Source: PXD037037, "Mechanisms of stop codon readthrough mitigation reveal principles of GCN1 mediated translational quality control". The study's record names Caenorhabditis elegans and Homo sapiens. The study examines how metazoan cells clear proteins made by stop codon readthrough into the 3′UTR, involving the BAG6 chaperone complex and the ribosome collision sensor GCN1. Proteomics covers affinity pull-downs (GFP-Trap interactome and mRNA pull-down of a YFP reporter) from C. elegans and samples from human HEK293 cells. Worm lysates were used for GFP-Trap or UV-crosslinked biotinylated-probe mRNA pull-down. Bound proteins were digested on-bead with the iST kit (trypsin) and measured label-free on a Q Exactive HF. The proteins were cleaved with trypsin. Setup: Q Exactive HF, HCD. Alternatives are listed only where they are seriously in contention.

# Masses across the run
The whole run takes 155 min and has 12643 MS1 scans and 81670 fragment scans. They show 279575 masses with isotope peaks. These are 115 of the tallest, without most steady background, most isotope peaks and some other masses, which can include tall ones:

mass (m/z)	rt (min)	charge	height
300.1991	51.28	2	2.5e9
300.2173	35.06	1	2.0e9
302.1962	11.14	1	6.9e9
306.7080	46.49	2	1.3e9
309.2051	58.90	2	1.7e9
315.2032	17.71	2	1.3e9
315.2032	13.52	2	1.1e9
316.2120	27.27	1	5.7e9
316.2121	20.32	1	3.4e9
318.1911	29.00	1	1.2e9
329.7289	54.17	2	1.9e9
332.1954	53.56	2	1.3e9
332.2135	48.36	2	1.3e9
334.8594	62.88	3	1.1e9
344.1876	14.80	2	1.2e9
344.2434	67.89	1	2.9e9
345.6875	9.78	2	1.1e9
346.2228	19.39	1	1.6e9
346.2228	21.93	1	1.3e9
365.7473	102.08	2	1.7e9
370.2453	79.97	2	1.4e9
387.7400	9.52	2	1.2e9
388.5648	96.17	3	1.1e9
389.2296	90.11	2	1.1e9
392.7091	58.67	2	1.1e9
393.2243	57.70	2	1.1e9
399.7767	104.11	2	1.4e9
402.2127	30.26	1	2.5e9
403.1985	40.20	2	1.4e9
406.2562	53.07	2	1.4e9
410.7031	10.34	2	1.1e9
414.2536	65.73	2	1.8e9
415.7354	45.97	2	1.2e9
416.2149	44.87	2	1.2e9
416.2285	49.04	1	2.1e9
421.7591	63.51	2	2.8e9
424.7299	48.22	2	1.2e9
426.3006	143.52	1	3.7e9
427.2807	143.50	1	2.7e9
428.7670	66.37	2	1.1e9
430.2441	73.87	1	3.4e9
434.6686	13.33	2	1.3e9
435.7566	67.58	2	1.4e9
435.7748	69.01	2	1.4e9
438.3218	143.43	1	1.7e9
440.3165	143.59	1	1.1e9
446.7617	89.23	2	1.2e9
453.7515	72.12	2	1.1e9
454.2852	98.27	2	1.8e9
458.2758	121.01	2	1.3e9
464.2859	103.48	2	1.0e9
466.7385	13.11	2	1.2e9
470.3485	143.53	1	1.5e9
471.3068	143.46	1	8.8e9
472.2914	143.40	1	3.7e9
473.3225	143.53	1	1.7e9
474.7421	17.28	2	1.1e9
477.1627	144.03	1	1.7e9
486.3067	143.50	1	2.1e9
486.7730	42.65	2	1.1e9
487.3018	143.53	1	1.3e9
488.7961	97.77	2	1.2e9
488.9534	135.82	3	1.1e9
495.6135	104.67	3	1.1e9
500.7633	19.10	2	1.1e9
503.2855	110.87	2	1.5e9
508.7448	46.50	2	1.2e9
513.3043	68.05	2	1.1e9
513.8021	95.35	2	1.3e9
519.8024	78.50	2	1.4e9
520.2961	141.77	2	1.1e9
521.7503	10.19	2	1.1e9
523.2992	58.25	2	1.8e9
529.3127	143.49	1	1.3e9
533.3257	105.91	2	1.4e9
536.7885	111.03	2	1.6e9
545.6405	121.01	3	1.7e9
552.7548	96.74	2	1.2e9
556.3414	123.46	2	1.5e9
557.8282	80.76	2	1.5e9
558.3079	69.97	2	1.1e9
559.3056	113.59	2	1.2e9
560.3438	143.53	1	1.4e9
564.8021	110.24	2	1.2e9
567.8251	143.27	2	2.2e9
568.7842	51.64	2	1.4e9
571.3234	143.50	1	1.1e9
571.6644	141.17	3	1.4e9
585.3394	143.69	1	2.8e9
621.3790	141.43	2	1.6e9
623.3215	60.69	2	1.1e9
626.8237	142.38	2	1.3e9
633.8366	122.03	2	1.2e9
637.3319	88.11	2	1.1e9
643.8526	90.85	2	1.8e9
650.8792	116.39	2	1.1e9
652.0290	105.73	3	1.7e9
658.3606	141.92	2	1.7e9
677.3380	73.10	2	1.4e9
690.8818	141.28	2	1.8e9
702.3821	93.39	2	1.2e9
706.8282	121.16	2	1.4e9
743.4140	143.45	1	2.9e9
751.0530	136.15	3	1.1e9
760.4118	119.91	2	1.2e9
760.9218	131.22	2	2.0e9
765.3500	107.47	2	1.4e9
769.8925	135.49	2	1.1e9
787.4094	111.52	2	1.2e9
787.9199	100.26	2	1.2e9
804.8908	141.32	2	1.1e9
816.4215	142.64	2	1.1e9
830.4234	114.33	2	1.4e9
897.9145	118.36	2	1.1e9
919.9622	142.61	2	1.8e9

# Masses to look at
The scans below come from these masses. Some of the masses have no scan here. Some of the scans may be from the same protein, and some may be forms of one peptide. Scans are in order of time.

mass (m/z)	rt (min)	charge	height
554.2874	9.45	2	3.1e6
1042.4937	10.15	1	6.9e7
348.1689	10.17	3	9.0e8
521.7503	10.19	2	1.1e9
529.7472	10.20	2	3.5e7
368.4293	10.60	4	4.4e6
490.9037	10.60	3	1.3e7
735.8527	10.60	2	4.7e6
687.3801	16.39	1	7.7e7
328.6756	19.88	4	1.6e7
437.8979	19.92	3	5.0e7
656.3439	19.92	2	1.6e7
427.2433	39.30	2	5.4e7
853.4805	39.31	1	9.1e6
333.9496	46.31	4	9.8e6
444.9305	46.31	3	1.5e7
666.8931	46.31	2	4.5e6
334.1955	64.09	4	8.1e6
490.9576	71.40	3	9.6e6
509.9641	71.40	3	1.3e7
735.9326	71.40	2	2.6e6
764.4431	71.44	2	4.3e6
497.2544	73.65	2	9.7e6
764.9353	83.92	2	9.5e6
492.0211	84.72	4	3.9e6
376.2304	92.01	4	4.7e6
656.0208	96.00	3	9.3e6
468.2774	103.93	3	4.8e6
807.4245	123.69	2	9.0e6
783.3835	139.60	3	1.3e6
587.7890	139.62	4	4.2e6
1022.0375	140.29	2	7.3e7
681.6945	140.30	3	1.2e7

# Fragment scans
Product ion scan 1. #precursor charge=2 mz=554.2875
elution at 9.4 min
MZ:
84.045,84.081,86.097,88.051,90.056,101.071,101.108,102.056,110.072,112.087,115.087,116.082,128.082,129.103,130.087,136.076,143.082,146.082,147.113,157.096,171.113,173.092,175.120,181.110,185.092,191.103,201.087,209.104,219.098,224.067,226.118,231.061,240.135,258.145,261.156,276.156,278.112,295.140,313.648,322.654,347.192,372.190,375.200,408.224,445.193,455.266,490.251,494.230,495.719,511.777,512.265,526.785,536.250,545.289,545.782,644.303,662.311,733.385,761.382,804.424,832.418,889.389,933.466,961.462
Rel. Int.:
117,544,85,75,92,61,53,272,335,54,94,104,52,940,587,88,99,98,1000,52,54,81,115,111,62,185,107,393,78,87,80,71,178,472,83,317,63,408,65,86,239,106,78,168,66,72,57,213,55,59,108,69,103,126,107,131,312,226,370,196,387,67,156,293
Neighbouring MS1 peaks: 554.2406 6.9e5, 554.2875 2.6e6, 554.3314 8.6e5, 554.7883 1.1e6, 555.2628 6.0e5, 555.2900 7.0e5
Sequence: RETTSSVAEK 0.80
Protein: Permeability-Determining Transcription Factor (pdtf-1, Q22806), if the peptide is right
Peak labels:
147.11	y1
276.16	y2
347.19	y3
662.31	b6
761.38	b7
832.42	b8
961.46	b9
129.10	y1-H2O
130.09	y1-NH3
258.15	y2-H2O
644.30	b6-H2O
322.65	b6-H2O++
372.19	b7-H2O++
733.39	a7
804.42	a8
933.47	a9
171.11	int VA
173.09	int AE-CO
201.09	int AE
84.05	imm E-H2O
84.08	imm K-NH3
101.11	imm K
102.06	imm E
112.09	imm R-NH3

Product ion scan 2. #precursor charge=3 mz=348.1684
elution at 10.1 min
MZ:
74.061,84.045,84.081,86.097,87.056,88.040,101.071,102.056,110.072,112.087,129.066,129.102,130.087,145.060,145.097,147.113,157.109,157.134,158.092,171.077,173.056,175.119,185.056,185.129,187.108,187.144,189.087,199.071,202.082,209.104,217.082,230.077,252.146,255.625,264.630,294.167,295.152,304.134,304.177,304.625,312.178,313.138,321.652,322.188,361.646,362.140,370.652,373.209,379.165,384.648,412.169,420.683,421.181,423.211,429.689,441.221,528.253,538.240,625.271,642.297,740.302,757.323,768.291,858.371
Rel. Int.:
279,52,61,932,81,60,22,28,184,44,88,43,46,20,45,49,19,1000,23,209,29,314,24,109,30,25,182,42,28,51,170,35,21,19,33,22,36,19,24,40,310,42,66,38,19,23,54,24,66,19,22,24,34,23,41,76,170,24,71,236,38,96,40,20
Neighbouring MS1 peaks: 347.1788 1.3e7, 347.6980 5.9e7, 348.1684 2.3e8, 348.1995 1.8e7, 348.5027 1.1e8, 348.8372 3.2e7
Sequence: AITDNSEHR 0.99
Protein: Small ribosomal subunit protein uS10 (rps-20, Q8WQA8)
Peak labels:
175.12	y1
312.18	y2
441.22	y3
528.25	y4
264.63	y4++
642.30	y5
321.65	y5++
757.32	y6
379.17	y6++
858.37	y7
429.69	y7++
185.13	b2
157.11	y1-H2O
158.09	y1-NH3
294.17	y2-H2O
295.15	y2-NH3
423.21	y3-H2O
255.63	y4-H2O++
625.27	y5-NH3
313.14	y5-NH3++
740.30	y6-NH3
370.65	y6-NH3++
420.68	y7-H2O++
157.13	a2
189.09	int TD-CO
199.07	int TD-H2O
202.08	int NS
217.08	int TD
230.08	int DN
74.06	imm T
84.05	imm E-H2O
86.10	imm L/I
87.06	imm N
88.04	imm D
102.06	imm E
110.07	imm H
112.09	imm R-NH3

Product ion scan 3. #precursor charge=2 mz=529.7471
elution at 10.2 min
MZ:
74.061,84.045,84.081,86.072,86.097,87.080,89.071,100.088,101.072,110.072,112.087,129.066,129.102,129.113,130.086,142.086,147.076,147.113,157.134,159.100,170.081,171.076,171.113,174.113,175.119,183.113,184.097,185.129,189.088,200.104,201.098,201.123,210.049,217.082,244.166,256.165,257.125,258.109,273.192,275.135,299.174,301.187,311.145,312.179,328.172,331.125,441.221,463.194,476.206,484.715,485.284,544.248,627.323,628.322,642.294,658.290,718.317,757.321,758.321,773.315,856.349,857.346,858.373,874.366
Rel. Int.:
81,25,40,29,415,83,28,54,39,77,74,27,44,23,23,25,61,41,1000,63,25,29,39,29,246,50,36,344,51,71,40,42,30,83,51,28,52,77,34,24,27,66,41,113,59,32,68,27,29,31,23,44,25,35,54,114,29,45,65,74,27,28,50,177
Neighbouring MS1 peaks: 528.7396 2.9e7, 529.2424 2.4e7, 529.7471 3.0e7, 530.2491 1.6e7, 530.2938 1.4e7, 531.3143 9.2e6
Against scan 2, this peptide measures about 16.00 Da heavier. Shared peaks include scan 2's b2 and y1. Shifted by that mass: that scan's y2 to 328.17, y4 to 544.25, y5 to 658.29, y6 to 773.32, y7 to 874.37.
Sequence: AITDNSEH(+15.99)R 0.70
Protein: Small ribosomal subunit protein uS10 (rps-20, Q8WQA8), if the peptide is right
Peak labels:
175.12	y1
328.17	y2
544.25	y4
658.29	y5
773.32	y6
874.37	y7
185.13	b2
311.15	y2-NH3
856.35	y7-H2O
857.35	y7-NH3
157.13	a2
189.09	int TD-CO
217.08	int TD
331.13	int TDN
74.06	imm T
84.05	imm E-H2O
86.10	imm L/I
110.07	imm H
112.09	imm R-NH3
129.11	imm R

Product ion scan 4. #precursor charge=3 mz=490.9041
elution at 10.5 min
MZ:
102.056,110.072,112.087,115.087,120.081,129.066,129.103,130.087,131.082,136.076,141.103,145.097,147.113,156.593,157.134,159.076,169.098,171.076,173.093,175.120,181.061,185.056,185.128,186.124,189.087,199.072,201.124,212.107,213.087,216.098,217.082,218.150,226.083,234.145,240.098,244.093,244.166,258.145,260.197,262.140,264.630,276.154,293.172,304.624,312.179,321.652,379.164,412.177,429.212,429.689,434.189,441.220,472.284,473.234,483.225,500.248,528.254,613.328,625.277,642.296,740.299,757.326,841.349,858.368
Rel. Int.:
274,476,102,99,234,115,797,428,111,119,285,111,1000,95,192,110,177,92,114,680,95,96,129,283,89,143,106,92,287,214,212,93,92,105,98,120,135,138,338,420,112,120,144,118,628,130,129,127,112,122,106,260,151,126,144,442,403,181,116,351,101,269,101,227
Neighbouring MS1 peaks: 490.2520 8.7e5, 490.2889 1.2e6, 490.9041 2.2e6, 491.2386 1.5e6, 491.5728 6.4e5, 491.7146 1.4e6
Relative to scan 2, the neutral mass is about 428.21 Da heavier. Recurring here: that scan's y4, y4++, y5, y5++, y6, y6++, y7 and y7++. Moved by the same mass: scan 2's b2 to 613.33 (b5 here).
Sequence: NEK(+57.02)AITDNSEHR 0.90
Protein: Small ribosomal subunit protein uS10 (rps-20, Q8WQA8)
Peak labels:
175.12	y1
312.18	y2
156.59	y2++
441.22	y3
528.25	y4
264.63	y4++
642.30	y5
321.65	y5++
757.33	y6
379.16	y6++
858.37	y7
429.69	y7++
244.09	b2
429.21	b3
500.25	b4
613.33	b5
212.11	y3-H2O++
740.30	y6-NH3
841.35	y7-NH3
226.08	b2-H2O
483.23	b4-NH3
216.10	a2
157.13	int AI-CO
185.13	int AI
189.09	int TD-CO
199.07	int TD-H2O
217.08	int TD
102.06	imm E
110.07	imm H
112.09	imm R-NH3

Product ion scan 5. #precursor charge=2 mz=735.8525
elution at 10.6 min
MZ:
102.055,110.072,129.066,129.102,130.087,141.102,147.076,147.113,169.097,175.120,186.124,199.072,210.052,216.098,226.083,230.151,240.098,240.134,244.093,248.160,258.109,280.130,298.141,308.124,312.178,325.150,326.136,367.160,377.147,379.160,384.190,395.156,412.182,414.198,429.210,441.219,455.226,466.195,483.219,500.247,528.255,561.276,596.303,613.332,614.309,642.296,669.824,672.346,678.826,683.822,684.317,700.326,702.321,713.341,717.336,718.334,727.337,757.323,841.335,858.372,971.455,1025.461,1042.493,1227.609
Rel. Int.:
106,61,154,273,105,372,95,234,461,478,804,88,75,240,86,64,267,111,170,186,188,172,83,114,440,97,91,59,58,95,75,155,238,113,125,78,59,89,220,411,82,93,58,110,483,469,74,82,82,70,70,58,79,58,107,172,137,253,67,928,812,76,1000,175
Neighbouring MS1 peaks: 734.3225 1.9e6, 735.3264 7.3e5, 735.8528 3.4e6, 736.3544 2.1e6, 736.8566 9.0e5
The same neutral mass as scan 4, in a different charge state and at about the same time. Recurring here: scan 4's b5, y1, y2, y3, y4, y5, y6 and y7.
Sequence: NEK(+57.02)AITDNSEHR 0.90
Protein: Small ribosomal subunit protein uS10 (rps-20, Q8WQA8)
Peak labels:
175.12	y1
312.18	y2
441.22	y3
528.26	y4
642.30	y5
757.32	y6
858.37	y7
971.46	y8
1042.49	y9
1227.61	y10
614.31	y10++
678.83	y11++
244.09	b2
429.21	b3
500.25	b4
613.33	b5
1025.46	y9-NH3
669.82	y11-H2O++
226.08	b2-H2O
412.18	b3-NH3
483.22	b4-NH3
596.30	b5-NH3
216.10	a2
727.34	precursor-NH3++
102.06	imm E
110.07	imm H

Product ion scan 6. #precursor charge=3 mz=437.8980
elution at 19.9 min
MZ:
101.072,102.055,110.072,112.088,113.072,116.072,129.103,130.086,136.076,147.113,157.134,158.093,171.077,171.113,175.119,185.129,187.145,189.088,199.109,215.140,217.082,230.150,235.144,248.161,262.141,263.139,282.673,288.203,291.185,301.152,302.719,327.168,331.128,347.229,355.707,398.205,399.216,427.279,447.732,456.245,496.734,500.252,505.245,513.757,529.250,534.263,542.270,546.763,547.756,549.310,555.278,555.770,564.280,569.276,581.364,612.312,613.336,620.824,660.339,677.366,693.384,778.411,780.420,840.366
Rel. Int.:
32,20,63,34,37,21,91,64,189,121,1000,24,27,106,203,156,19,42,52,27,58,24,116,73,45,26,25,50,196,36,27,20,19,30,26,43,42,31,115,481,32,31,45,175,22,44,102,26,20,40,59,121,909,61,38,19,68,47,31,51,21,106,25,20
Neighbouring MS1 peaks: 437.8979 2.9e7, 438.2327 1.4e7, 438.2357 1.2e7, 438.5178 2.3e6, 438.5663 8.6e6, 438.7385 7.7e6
Compared with scan 2, this peptide measures about 269.19 Da heavier. The peaks in common include that scan's b2 and y1. Moved by the same mass, divided by the ion's charge: scan 2's y2 to 581.36 (y4 here), y5++ to 456.25 (y7++ here), y6++ to 513.76 (y8++ here), y7++ to 564.28 (y9++ here).
Sequence: AITDNSEHRIR 0.99
Protein: Small ribosomal subunit protein uS10 (rps-20, Q8WQA8)
Peak labels:
175.12	y1
288.20	y2
581.36	y4
291.19	y4++
355.71	y5++
456.25	y7++
513.76	y8++
564.28	y9++
620.82	y10++
185.13	b2
158.09	y1-NH3
427.28	y3-NH3
282.67	y4-NH3++
693.38	y5-NH3
447.73	y7-NH3++
505.25	y8-NH3++
555.28	y9-H2O++
555.77	y9-NH3++
612.31	y10-NH3++
157.13	a2
187.15	int IT-CO
189.09	int TD-CO
215.14	int IT
217.08	int TD
102.06	imm E
110.07	imm H
112.09	imm R-NH3

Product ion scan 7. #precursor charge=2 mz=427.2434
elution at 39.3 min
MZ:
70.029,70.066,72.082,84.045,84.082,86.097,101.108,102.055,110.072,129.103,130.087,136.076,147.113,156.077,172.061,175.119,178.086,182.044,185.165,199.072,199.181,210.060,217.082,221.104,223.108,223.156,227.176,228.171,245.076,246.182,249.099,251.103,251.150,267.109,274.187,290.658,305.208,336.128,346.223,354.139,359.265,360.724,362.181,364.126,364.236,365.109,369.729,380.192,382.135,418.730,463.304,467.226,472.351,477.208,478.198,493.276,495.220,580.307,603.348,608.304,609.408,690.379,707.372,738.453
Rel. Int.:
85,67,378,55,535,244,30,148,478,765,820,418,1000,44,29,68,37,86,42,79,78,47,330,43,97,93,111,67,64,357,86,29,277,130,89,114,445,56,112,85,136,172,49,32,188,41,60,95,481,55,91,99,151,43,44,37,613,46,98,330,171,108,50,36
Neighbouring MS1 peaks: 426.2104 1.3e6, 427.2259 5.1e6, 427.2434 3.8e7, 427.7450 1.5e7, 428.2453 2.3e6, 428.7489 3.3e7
Sequence: N(+0.98)EHLIVK 0.99
Protein: Small ribosomal subunit protein uS10 (rps-20, Q8WQA8)
Peak labels:
147.11	y1
246.18	y2
359.27	y3
472.35	y4
609.41	y5
305.21	y5++
738.45	y6
369.73	y6++
245.08	b2
382.14	b3
495.22	b4
608.30	b5
707.37	b6
129.10	y1-H2O
130.09	y1-NH3
228.17	y2-H2O
360.72	y6-H2O++
364.13	b3-H2O
365.11	b3-NH3
477.21	b4-H2O
478.20	b4-NH3
217.08	a2
354.14	a3
467.23	a4
580.31	a5
418.73	precursor-NH3++
199.18	int LI-CO
223.16	int HL-CO
227.18	int LI
249.10	int EH-H2O
251.15	int HL
267.11	int EH
362.18	int EHL-H2O
364.24	int HLI
380.19	int EHL
463.30	int HLIV
493.28	int EHLI
72.08	imm V
84.05	imm E-H2O
84.08	imm K-NH3
86.10	imm L/I
101.11	imm K
102.06	imm E
110.07	imm H

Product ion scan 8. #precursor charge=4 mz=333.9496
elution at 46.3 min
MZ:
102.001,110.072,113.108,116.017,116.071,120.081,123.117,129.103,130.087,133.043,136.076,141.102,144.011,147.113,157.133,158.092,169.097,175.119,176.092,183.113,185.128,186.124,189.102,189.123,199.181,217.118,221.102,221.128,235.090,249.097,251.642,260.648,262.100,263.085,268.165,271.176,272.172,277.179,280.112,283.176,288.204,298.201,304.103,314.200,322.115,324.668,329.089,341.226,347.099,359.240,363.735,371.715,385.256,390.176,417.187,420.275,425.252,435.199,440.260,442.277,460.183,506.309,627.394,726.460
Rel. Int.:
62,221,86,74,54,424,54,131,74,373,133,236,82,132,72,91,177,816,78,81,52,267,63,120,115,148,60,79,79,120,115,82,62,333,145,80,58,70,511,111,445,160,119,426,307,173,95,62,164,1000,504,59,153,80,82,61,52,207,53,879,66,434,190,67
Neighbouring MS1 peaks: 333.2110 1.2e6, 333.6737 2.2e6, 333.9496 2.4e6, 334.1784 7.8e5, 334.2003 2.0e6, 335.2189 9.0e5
Sequence: NEHLIVK(+57.02)GPIR 0.90
Protein: Small ribosomal subunit protein uS10 (rps-20, Q8WQA8)
Peak labels:
175.12	y1
288.20	y2
385.26	y3
442.28	y4
627.39	y5
314.20	y5++
726.46	y6
363.74	y6++
420.28	y7++
158.09	y1-NH3
271.18	y2-NH3
425.25	y4-NH3
268.17	int GPI
110.07	imm H

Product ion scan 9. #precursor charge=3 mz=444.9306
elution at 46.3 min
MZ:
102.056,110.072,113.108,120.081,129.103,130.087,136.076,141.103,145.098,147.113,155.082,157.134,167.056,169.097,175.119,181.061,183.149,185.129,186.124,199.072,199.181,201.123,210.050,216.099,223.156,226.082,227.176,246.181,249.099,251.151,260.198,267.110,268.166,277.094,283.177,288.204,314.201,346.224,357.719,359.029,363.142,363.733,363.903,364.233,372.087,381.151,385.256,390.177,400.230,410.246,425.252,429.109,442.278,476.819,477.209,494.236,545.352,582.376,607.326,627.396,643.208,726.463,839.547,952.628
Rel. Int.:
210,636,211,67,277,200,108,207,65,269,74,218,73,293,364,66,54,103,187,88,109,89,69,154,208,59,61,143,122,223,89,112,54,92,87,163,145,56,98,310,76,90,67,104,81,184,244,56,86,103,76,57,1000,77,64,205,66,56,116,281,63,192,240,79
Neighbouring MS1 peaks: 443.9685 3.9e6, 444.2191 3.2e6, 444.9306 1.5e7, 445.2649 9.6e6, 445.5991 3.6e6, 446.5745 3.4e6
Same neutral mass as scan 8, in a different charge state and at about the same time. Recurring here: that scan's y1, y2, y3, y4, y5, y5++, y6 and y6++.
Sequence: NEHLIVK(+57.02)GPIR 0.90
Protein: Small ribosomal subunit protein uS10 (rps-20, Q8WQA8)
Peak labels:
175.12	y1
288.20	y2
385.26	y3
442.28	y4
627.40	y5
314.20	y5++
726.46	y6
363.73	y6++
839.55	y7
952.63	y8
476.82	y8++
545.35	y9++
363.90	y9+++
381.15	b3
494.24	b4
607.33	b5
425.25	y4-NH3
226.08	b2-H2O
363.14	b3-H2O
477.21	b4-NH3
216.10	a2
155.08	int GP
199.18	int LI-CO
223.16	int HL-CO
227.18	int LI
249.10	int EH-H2O
251.15	int HL
267.11	int EH
268.17	int GPI
364.23	int HLI
102.06	imm E
110.07	imm H

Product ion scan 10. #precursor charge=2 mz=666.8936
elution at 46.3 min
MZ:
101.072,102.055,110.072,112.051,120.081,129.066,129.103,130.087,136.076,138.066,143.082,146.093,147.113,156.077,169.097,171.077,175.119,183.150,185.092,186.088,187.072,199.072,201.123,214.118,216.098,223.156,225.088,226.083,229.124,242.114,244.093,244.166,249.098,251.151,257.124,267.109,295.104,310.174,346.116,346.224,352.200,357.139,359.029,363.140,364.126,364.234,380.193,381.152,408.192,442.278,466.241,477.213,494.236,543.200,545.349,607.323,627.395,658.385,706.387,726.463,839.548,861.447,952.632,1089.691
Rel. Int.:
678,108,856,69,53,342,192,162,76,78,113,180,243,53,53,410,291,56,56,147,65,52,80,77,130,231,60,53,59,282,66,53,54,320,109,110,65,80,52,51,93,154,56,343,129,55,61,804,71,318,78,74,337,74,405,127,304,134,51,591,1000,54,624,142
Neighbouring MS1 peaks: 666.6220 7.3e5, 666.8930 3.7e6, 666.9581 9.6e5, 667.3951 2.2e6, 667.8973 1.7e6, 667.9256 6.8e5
Same neutral mass as scan 9, in a different charge state and at about the same time. The peaks in common include scan 9's b5, y1, y4, y5, y6, y7, y8 and y9++.
Sequence: NEHLIVK(+57.02)GPIR 0.75
Protein: Small ribosomal subunit protein uS10 (rps-20, Q8WQA8), if the peptide is right
Peak labels:
175.12	y1
442.28	y4
627.40	y5
726.46	y6
839.55	y7
952.63	y8
1089.69	y9
545.35	y9++
244.09	b2
381.15	b3
494.24	b4
607.32	b5
706.39	b6
226.08	b2-H2O
363.14	b3-H2O
364.13	b3-NH3
477.21	b4-NH3
216.10	a2
466.24	a4
658.39	precursor-NH3++
223.16	int HL-CO
249.10	int EH-H2O
251.15	int HL
267.11	int EH
364.23	int HLI
380.19	int EHL
102.06	imm E
110.07	imm H

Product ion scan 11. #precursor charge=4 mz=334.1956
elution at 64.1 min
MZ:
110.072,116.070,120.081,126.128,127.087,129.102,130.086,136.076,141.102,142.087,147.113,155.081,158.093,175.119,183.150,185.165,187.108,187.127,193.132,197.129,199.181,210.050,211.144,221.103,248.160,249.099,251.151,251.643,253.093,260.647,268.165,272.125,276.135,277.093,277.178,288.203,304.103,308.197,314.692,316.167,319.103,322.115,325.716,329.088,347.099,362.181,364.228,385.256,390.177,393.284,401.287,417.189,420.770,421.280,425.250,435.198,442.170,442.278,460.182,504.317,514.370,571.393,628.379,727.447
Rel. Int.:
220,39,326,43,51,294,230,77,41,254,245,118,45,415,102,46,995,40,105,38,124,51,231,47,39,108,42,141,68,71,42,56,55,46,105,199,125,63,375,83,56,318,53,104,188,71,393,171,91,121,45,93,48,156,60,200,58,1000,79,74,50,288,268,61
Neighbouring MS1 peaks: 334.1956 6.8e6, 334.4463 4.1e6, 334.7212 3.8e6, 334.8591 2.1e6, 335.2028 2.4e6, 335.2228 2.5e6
Against scan 9, the neutral mass is about 0.98 Da heavier. Recurring here: that scan's y1, y2, y3 and y4. Moved by the same mass, divided by the ion's charge: that scan's y5 to 628.38, y5++ to 314.69, y6 to 727.45, y6++ to 364.23.
Sequence: NEHLIVK(+58.01)GPIR 0.75
Protein: Small ribosomal subunit protein uS10 (rps-20, Q8WQA8), if the peptide is right
Peak labels:
175.12	y1
288.20	y2
385.26	y3
193.13	y3++
442.28	y4
628.38	y5
314.69	y5++
727.45	y6
364.23	y6++
420.77	y7++
158.09	y1-NH3
425.25	y4-NH3
268.17	int GPI
110.07	imm H

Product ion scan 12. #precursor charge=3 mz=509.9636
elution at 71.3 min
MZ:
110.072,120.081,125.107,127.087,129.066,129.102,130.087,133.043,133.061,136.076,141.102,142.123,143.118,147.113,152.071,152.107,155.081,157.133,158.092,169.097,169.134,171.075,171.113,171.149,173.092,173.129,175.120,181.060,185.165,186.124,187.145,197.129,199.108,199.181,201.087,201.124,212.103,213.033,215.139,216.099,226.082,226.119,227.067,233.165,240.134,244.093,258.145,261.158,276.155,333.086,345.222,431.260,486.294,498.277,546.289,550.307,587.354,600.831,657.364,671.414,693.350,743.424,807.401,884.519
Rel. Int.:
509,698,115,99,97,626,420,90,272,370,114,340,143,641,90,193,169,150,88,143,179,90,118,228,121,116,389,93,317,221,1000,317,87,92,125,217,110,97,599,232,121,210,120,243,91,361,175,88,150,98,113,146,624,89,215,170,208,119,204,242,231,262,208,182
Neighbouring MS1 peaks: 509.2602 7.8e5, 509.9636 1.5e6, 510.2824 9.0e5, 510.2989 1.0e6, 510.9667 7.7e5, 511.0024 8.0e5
Sequence: LTLTSQNVK(+57.02)PLEK 0.90
Protein: Small ribosomal subunit protein uS10 (rps-20, Q8WQA8)
Peak labels:
147.11	y1
276.16	y2
486.29	y4
671.41	y5
884.52	y7
550.31	y9++
600.83	y10++
657.36	y11++
215.14	b2
129.10	y1-H2O
130.09	y1-NH3
258.15	y2-H2O
498.28	y8-NH3++
197.13	b2-H2O
187.15	a2

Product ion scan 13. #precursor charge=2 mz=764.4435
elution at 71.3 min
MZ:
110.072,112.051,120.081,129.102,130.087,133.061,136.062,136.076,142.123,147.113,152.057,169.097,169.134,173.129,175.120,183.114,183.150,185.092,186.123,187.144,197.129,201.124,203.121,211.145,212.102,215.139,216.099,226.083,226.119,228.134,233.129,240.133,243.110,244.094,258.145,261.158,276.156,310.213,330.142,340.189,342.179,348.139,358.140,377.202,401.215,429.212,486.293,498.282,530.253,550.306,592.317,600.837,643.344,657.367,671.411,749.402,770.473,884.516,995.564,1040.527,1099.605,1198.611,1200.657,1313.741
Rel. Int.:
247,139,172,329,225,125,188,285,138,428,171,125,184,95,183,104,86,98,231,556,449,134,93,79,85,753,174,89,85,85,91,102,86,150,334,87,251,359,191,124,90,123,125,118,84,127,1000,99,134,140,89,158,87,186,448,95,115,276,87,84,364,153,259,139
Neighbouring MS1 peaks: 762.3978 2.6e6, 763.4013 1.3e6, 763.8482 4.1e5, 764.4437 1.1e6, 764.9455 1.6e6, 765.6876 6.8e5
The same neutral mass as scan 12, at another charge and at about the same time. Recurring here: scan 12's y1, y2, y4, y5, y7, y9++, y10++ and y11++.
Sequence: LTLTSQNVK(+57.02)PLEK 0.90
Protein: Small ribosomal subunit protein uS10 (rps-20, Q8WQA8)
Peak labels:
147.11	y1
276.16	y2
486.29	y4
671.41	y5
770.47	y6
884.52	y7
1099.61	y9
550.31	y9++
1200.66	y10
600.84	y10++
1313.74	y11
657.37	y11++
215.14	b2
129.10	y1-H2O
130.09	y1-NH3
258.15	y2-H2O
995.56	y8-NH3
498.28	y8-NH3++
592.32	y10-NH3++
197.13	b2-H2O
310.21	b3-H2O
187.14	a2
183.15	int PL-CO
211.15	int PL
216.10	int SQ
243.11	int QN
330.14	int SQN
340.19	int PLE
342.18	int QNV
429.21	int SQNV

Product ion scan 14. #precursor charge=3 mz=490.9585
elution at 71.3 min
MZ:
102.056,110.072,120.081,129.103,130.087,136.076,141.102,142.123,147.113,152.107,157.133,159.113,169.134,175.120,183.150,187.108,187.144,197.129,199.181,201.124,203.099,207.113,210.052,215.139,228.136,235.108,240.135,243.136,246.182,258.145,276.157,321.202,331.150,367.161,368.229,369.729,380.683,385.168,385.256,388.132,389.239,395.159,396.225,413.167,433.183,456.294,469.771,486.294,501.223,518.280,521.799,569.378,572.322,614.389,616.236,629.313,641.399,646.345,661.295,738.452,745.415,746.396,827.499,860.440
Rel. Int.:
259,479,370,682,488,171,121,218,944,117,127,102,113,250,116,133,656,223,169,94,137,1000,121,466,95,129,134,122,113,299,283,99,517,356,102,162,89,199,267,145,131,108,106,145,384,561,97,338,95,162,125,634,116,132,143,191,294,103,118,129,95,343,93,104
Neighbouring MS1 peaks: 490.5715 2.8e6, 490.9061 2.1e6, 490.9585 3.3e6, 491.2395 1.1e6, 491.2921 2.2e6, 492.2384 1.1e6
Compared with scan 12, the neutral mass is about 57.02 Da lighter. Shared peaks include that scan's b2, y1, y2 and y4. Moved by the same mass, divided by the ion's charge: scan 12's y5 to 614.39, y7 to 827.50, y9++ to 521.80, y10++ to 572.32.
Sequence: LTLTSQNVKPLEK 0.99
Protein: Small ribosomal subunit protein uS10 (rps-20, Q8WQA8)
Peak labels:
147.11	y1
276.16	y2
389.24	y3
486.29	y4
614.39	y5
827.50	y7
521.80	y9++
572.32	y10++
215.14	b2
129.10	y1-H2O
130.09	y1-NH3
258.15	y2-H2O
469.77	y8-NH3++
197.13	b2-H2O
187.14	a2
102.06	imm E

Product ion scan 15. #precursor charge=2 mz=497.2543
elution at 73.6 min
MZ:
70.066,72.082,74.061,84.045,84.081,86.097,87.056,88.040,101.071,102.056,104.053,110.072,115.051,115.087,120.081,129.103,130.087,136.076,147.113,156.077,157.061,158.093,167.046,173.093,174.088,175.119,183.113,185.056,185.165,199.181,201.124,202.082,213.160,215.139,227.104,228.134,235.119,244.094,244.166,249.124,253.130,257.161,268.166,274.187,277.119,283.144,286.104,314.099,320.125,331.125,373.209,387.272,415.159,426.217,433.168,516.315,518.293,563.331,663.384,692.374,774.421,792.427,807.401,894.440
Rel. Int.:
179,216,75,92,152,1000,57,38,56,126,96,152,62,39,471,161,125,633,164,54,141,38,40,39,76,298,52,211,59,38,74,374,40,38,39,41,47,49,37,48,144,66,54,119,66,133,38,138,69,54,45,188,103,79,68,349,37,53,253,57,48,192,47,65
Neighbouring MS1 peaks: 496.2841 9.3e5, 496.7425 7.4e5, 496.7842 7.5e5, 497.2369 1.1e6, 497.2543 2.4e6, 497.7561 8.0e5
Sequence: SNEFEIVR 0.99
Protein: Actin (arp-1, Q9NA98)
Peak labels:
175.12	y1
274.19	y2
387.27	y3
516.32	y4
663.38	y5
792.43	y6
202.08	b2
331.13	b3
158.09	y1-NH3
257.16	y2-NH3
774.42	y6-H2O
185.06	b2-NH3
314.10	b3-NH3
174.09	a2
185.17	int IV-CO
213.16	int IV
244.09	int NE
249.12	int EF-CO
277.12	int EF
72.08	imm V
84.05	imm E-H2O
86.10	imm L/I
87.06	imm N
102.06	imm E
120.08	imm F

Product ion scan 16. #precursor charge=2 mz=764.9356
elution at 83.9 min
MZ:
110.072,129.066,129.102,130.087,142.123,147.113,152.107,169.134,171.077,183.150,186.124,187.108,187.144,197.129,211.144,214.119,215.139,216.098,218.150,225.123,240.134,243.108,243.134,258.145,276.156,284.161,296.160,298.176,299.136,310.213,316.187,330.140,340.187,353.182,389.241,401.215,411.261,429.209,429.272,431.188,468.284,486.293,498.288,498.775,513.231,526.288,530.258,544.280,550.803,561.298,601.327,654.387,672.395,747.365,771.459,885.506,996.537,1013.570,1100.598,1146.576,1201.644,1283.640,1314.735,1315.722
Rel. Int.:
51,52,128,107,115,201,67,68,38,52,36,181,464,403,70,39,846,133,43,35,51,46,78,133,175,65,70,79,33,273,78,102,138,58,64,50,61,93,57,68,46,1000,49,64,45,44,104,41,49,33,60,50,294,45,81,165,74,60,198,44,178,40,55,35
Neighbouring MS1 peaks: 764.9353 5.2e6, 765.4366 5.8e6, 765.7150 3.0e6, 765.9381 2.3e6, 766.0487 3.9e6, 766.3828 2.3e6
Compared with scan 13, the neutral mass is about 0.98 Da heavier. Shared peaks include that scan's b2, y1, y2 and y4. Moved by the same mass, divided by the ion's charge: that scan's y5 to 672.40, y6 to 771.46, y7 to 885.51, y9 to 1100.60, y9++ to 550.80.
Sequence: LTLTSQNVK(+58.01)PLEK 0.75
Protein: Small ribosomal subunit protein uS10 (rps-20, Q8WQA8), if the peptide is right
Peak labels:
147.11	y1
276.16	y2
389.24	y3
486.29	y4
672.40	y5
771.46	y6
885.51	y7
1013.57	y8
1100.60	y9
550.80	y9++
1201.64	y10
601.33	y10++
1314.74	y11
215.14	b2
429.27	b4
129.10	y1-H2O
130.09	y1-NH3
258.15	y2-H2O
468.28	y4-H2O
654.39	y5-H2O
996.54	y8-NH3
498.78	y8-NH3++
197.13	b2-H2O
310.21	b3-H2O
411.26	b4-H2O
498.29	b5-H2O
187.14	a2
183.15	int PL-CO
186.12	int NV-CO
211.14	int PL
214.12	int NV
216.10	int SQ
225.12	int LE-H2O
243.11	int QN
243.13	int LE
284.16	int K(+58.01)P
298.18	int TLT-H2O
316.19	int TLT
330.14	int SQN
340.19	int PLE
429.21	int SQNV
431.19	int TSQN
526.29	int K(+58.01)PLE

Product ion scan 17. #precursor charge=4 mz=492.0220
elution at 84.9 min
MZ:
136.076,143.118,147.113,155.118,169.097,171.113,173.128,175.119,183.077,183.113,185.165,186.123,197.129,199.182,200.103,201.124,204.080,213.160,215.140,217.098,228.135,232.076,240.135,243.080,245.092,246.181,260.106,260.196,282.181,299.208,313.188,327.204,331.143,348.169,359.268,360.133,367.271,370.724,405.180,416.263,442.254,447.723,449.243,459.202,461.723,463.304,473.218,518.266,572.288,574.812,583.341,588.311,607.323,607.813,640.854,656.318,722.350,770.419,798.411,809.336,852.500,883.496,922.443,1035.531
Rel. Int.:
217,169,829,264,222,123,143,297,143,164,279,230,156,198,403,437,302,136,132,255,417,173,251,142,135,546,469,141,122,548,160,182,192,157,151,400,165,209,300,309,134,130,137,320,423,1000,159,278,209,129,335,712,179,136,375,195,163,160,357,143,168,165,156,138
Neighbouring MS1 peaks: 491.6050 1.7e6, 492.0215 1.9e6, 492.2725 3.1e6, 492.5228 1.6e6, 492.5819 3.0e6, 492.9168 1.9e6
Relative to scan 7, this peptide measures about 1111.59 Da heavier. Recurring here: scan 7's y1, y2 and y3.
Sequence: VC(+57.02)AQLIDGAK(+57.02)NEHLIVK 0.70
Protein: Small ribosomal subunit protein uS10 (rps-20, Q8WQA8), if the peptide is right
Peak labels:
147.11	y1
246.18	y2
359.27	y3
852.50	y7
583.34	y10++
640.85	y11++
260.11	b2
331.14	b3
459.20	b4
572.29	b5
313.19	int AQL
360.13	int C(+57.02)AQ
463.30	int HLIV
473.22	int C(+57.02)AQL

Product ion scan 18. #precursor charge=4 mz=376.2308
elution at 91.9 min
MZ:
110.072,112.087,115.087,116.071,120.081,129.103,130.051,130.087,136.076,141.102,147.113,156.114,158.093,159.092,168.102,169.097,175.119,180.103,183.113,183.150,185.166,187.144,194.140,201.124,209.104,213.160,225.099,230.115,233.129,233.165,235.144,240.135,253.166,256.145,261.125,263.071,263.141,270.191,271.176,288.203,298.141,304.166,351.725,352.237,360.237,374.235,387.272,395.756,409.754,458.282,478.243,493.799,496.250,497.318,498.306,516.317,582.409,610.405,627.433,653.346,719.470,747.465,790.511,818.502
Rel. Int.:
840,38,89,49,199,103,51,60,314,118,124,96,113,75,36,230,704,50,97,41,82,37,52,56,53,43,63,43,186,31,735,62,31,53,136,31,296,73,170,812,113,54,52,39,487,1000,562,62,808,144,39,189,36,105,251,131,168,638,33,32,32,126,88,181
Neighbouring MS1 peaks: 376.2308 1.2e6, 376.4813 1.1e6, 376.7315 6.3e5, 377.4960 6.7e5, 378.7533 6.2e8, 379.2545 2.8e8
Sequence: RLINLHAPAEVLR 0.99
Protein: Small ribosomal subunit protein uS10 (rps-20, Q8WQA8)
Peak labels:
175.12	y1
288.20	y2
387.27	y3
194.14	y3++
516.32	y4
270.19	b2
497.32	b4
610.41	b5
747.47	b6
374.24	b6++
818.50	b7
409.75	b7++
458.28	b8++
493.80	b9++
158.09	y1-NH3
271.18	y2-NH3
498.31	y4-H2O
253.17	b2-NH3
582.41	a5
719.47	a6
790.51	a7
141.10	int AP-CO
169.10	int AP
185.17	int VL-CO
209.10	int HA
213.16	int VL
240.14	int APA
298.14	int PAE
110.07	imm H
112.09	imm R-NH3

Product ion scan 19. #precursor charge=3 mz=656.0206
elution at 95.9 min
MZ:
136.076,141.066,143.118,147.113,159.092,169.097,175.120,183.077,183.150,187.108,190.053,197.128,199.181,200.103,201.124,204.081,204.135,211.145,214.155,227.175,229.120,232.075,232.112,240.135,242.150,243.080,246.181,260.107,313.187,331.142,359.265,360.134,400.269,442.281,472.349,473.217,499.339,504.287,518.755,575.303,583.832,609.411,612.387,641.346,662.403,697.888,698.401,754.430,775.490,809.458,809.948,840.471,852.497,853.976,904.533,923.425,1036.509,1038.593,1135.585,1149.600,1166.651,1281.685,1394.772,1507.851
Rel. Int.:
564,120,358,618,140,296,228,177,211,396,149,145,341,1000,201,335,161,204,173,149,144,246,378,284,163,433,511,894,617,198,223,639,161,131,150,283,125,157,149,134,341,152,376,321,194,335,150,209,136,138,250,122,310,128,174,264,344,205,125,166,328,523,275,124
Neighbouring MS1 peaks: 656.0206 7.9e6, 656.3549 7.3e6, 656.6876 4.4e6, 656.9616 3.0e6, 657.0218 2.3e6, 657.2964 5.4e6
Compared with scan 7, the neutral mass is about 1112.57 Da heavier. The peaks in common include that scan's y1, y2, y3, y4 and y5.
Sequence: VC(+57.02)AQLIDGAK(+58.01)NEHLIVK 0.75
Protein: Small ribosomal subunit protein uS10 (rps-20, Q8WQA8), if the peptide is right
Peak labels:
147.11	y1
246.18	y2
359.27	y3
472.35	y4
609.41	y5
852.50	y7
1038.59	y8
1166.65	y10
583.83	y10++
1281.69	y11
641.35	y11++
1394.77	y12
697.89	y12++
1507.85	y13
754.43	y13++
853.98	y15++
260.11	b2
331.14	b3
809.46	y14-H2O++
809.95	y14-NH3++
232.11	a2
313.19	int AQL
360.13	int C(+57.02)AQ
473.22	int C(+57.02)AQL

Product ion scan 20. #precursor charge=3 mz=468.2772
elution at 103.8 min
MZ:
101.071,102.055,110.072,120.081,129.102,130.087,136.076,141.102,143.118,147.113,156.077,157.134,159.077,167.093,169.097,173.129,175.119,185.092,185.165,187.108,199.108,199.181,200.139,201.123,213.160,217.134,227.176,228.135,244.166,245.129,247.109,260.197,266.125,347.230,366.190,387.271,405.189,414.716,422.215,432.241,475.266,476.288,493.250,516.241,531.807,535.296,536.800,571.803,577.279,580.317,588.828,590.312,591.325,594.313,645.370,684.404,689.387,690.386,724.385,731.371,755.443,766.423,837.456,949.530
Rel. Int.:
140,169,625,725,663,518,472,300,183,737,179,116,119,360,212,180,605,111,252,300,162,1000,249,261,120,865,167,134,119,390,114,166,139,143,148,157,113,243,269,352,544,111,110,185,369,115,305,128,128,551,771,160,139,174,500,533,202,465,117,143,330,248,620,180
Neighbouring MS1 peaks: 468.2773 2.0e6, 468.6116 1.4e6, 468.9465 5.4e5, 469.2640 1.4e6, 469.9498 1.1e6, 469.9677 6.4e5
Sequence: LINLH(+57.02)APAEVLR 0.90
Protein: Small ribosomal subunit protein uS10 (rps-20, Q8WQA8)
Peak labels:
175.12	y1
387.27	y3
684.40	y6
755.44	y7
949.53	y8
475.27	y8++
531.81	y9++
588.83	y10++
645.37	y11++
227.18	b2
580.32	y10-NH3++
199.18	a2
422.22	int NLH(+57.02)
493.25	int NLH(+57.02)A
535.30	int INLH(+57.02)
102.06	imm E
110.07	imm H

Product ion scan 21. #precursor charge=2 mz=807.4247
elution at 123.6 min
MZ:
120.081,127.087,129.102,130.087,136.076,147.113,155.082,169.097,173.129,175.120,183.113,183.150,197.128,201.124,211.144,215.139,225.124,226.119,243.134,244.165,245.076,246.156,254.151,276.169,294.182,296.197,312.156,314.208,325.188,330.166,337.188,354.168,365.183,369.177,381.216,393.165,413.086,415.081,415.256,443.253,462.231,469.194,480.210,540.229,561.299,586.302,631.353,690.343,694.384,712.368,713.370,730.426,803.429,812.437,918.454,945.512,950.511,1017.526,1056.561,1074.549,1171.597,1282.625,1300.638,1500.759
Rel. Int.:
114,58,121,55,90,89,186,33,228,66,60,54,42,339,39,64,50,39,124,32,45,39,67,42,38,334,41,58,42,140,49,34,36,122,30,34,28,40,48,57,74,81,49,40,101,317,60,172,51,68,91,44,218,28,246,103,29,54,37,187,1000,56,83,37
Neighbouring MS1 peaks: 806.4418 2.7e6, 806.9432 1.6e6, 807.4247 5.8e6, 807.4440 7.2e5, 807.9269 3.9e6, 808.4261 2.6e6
Sequence: ISIEPGVDIEVTRAD 0.99
Protein: Small ribosomal subunit protein uS10 (rps-20, Q8WQA8)
Peak labels:
462.23	y4
561.30	y5
690.34	y6
803.43	y7
918.45	y8
1017.53	y9
1074.55	y10
1171.60	y11
586.30	y11++
1300.64	y12
1500.76	y14
201.12	b2
314.21	b3
443.25	b4
1282.63	y12-H2O
183.11	b2-H2O
296.20	b3-H2O
173.13	a2
415.26	a4
127.09	int PG-CO
155.08	int PG
215.14	int IE-CO
225.12	int IE-H2O
243.13	int IE
254.15	int PGV
312.16	int SIE-H2O
330.17	int SIE
369.18	int PGVD

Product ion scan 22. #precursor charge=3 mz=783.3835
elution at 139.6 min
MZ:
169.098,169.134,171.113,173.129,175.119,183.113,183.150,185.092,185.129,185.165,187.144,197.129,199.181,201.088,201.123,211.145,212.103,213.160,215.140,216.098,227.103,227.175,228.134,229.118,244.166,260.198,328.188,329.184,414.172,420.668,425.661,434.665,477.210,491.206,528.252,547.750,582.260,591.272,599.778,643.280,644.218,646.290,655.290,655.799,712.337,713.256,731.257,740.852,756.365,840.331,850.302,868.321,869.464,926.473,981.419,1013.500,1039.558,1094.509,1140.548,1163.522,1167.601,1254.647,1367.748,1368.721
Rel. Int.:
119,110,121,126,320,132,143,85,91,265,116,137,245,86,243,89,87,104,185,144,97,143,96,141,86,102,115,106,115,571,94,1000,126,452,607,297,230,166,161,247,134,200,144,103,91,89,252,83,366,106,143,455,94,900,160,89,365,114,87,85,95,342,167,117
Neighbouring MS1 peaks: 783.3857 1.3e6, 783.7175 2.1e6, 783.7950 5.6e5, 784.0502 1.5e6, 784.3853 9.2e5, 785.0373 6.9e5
Sequence: (+42.01)-SFHDDSHILSQLGILDSHER 0.99
Protein: Permeability-Determining Transcription Factor (pdtf-1, Q22806)
Peak labels:
175.12	y1
528.25	y4
643.28	y5
756.37	y6
869.46	y7
926.47	y8
1039.56	y9
1167.60	y10
1254.65	y11
1367.75	y12
414.17	b3
731.26	b6
868.32	b7
434.67	b7++
981.42	b8
491.21	b8++
1094.51	b9
547.75	b9++
591.27	b10++
655.29	b11++
713.26	b6-H2O
850.30	b7-H2O
425.66	b7-H2O++
1163.52	b10-H2O
582.26	b10-H2O++
646.29	b11-H2O++
840.33	a7
171.11	int LG
173.13	int LS-CO
183.11	int LS-H2O
199.18	int IL-CO
201.12	int LS
216.10	int SQ
227.18	int IL
229.12	int LD
329.18	int LSQ

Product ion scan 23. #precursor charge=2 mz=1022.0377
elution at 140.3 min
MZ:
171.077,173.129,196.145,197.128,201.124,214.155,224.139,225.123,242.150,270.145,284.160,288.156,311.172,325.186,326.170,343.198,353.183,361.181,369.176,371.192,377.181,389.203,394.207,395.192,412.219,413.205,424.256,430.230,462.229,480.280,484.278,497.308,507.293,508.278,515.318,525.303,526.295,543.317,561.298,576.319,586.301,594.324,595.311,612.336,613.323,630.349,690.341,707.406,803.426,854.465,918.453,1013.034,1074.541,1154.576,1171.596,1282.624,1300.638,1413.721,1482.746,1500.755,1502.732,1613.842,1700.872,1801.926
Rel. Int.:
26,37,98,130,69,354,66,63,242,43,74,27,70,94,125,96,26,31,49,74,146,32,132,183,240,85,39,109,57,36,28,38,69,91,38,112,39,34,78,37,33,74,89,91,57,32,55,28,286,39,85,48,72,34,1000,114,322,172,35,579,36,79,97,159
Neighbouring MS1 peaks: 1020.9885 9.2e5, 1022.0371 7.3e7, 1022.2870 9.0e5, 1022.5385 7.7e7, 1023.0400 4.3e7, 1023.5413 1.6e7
Relative to scan 21, the neutral mass is about 429.23 Da heavier. Recurring here: scan 21's y6, y7, y8, y10, y11, y11++, y12 and y14. Shifted by that mass: that scan's b2 to 630.35 (b6 here).
Sequence: QITSISIEPGVDIEVTRAD 0.99
Protein: Small ribosomal subunit protein uS10 (rps-20, Q8WQA8)
Peak labels:
361.18	y3
462.23	y4
561.30	y5
690.34	y6
803.43	y7
918.45	y8
1074.54	y10
1171.60	y11
586.30	y11++
1300.64	y12
1413.72	y13
1500.76	y14
1613.84	y15
1700.87	y16
1801.93	y17
242.15	b2
343.20	b3
430.23	b4
543.32	b5
630.35	b6
1154.58	y11-NH3
1282.62	y12-H2O
224.14	b2-H2O
225.12	b2-NH3
325.19	b3-H2O
326.17	b3-NH3
412.22	b4-H2O
413.21	b4-NH3
525.30	b5-H2O
612.34	b6-H2O
613.32	b6-NH3
854.47	b8-H2O
214.16	a2
515.32	a5
1013.03	precursor-H2O++
173.13	int SI-CO
201.12	int SI
270.15	int SIS-H2O
288.16	int SIS
369.18	int PGVD
389.20	int TSIS

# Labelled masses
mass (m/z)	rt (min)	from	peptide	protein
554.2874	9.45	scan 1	RETTSSVAEK (uncertain)	pdtf-1, if the peptide is right
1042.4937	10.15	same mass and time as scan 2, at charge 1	AITDNSEHR	rps-20
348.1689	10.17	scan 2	AITDNSEHR	rps-20
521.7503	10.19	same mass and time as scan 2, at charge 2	AITDNSEHR	rps-20
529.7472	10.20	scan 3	AITDNSEH(+15.99)R (uncertain)	rps-20, if the peptide is right
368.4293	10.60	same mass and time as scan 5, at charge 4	NEK(+57.02)AITDNSEHR	rps-20
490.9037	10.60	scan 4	NEK(+57.02)AITDNSEHR	rps-20
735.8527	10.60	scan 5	NEK(+57.02)AITDNSEHR	rps-20
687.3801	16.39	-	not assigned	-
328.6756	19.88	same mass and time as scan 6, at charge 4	AITDNSEHRIR	rps-20
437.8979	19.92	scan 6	AITDNSEHRIR	rps-20
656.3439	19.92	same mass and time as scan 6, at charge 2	AITDNSEHRIR	rps-20
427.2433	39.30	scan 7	N(+0.98)EHLIVK	rps-20
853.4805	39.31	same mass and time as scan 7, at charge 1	N(+0.98)EHLIVK	rps-20
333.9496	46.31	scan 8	NEHLIVK(+57.02)GPIR	rps-20
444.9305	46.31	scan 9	NEHLIVK(+57.02)GPIR	rps-20
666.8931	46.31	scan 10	NEHLIVK(+57.02)GPIR (uncertain)	rps-20, if the peptide is right
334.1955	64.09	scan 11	NEHLIVK(+58.01)GPIR (uncertain)	rps-20, if the peptide is right
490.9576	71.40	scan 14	LTLTSQNVKPLEK	rps-20
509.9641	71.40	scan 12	LTLTSQNVK(+57.02)PLEK	rps-20
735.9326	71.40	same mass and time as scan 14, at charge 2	LTLTSQNVKPLEK	rps-20
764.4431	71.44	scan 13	LTLTSQNVK(+57.02)PLEK	rps-20
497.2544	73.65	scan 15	SNEFEIVR	arp-1
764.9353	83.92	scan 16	LTLTSQNVK(+58.01)PLEK (uncertain)	rps-20, if the peptide is right
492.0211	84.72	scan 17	VC(+57.02)AQLIDGAK(+57.02)NEHLIVK (uncertain)	rps-20, if the peptide is right
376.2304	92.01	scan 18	RLINLHAPAEVLR	rps-20
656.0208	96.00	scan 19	VC(+57.02)AQLIDGAK(+58.01)NEHLIVK (uncertain)	rps-20, if the peptide is right
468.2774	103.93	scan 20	LINLH(+57.02)APAEVLR	rps-20
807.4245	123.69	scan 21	ISIEPGVDIEVTRAD	rps-20
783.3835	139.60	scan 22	(+42.01)-SFHDDSHILSQLGILDSHER	pdtf-1
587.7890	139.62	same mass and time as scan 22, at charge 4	(+42.01)-SFHDDSHILSQLGILDSHER	pdtf-1
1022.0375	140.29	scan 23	QITSISIEPGVDIEVTRAD	rps-20
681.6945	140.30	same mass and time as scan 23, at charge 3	QITSISIEPGVDIEVTRAD	rps-20

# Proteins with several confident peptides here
- Scans 2, 4, 5, 6, 7, 8, 9, 12, 13, 14, 18, 20, 21 and 23: 10 peptides of Small ribosomal subunit protein uS10 (rps-20, Q8WQA8). These scans cover residues 7-33, 44-54 and 86-117 of its 117 residues. Scans 3, 10, 11, 16, 17 and 19 may belong here too.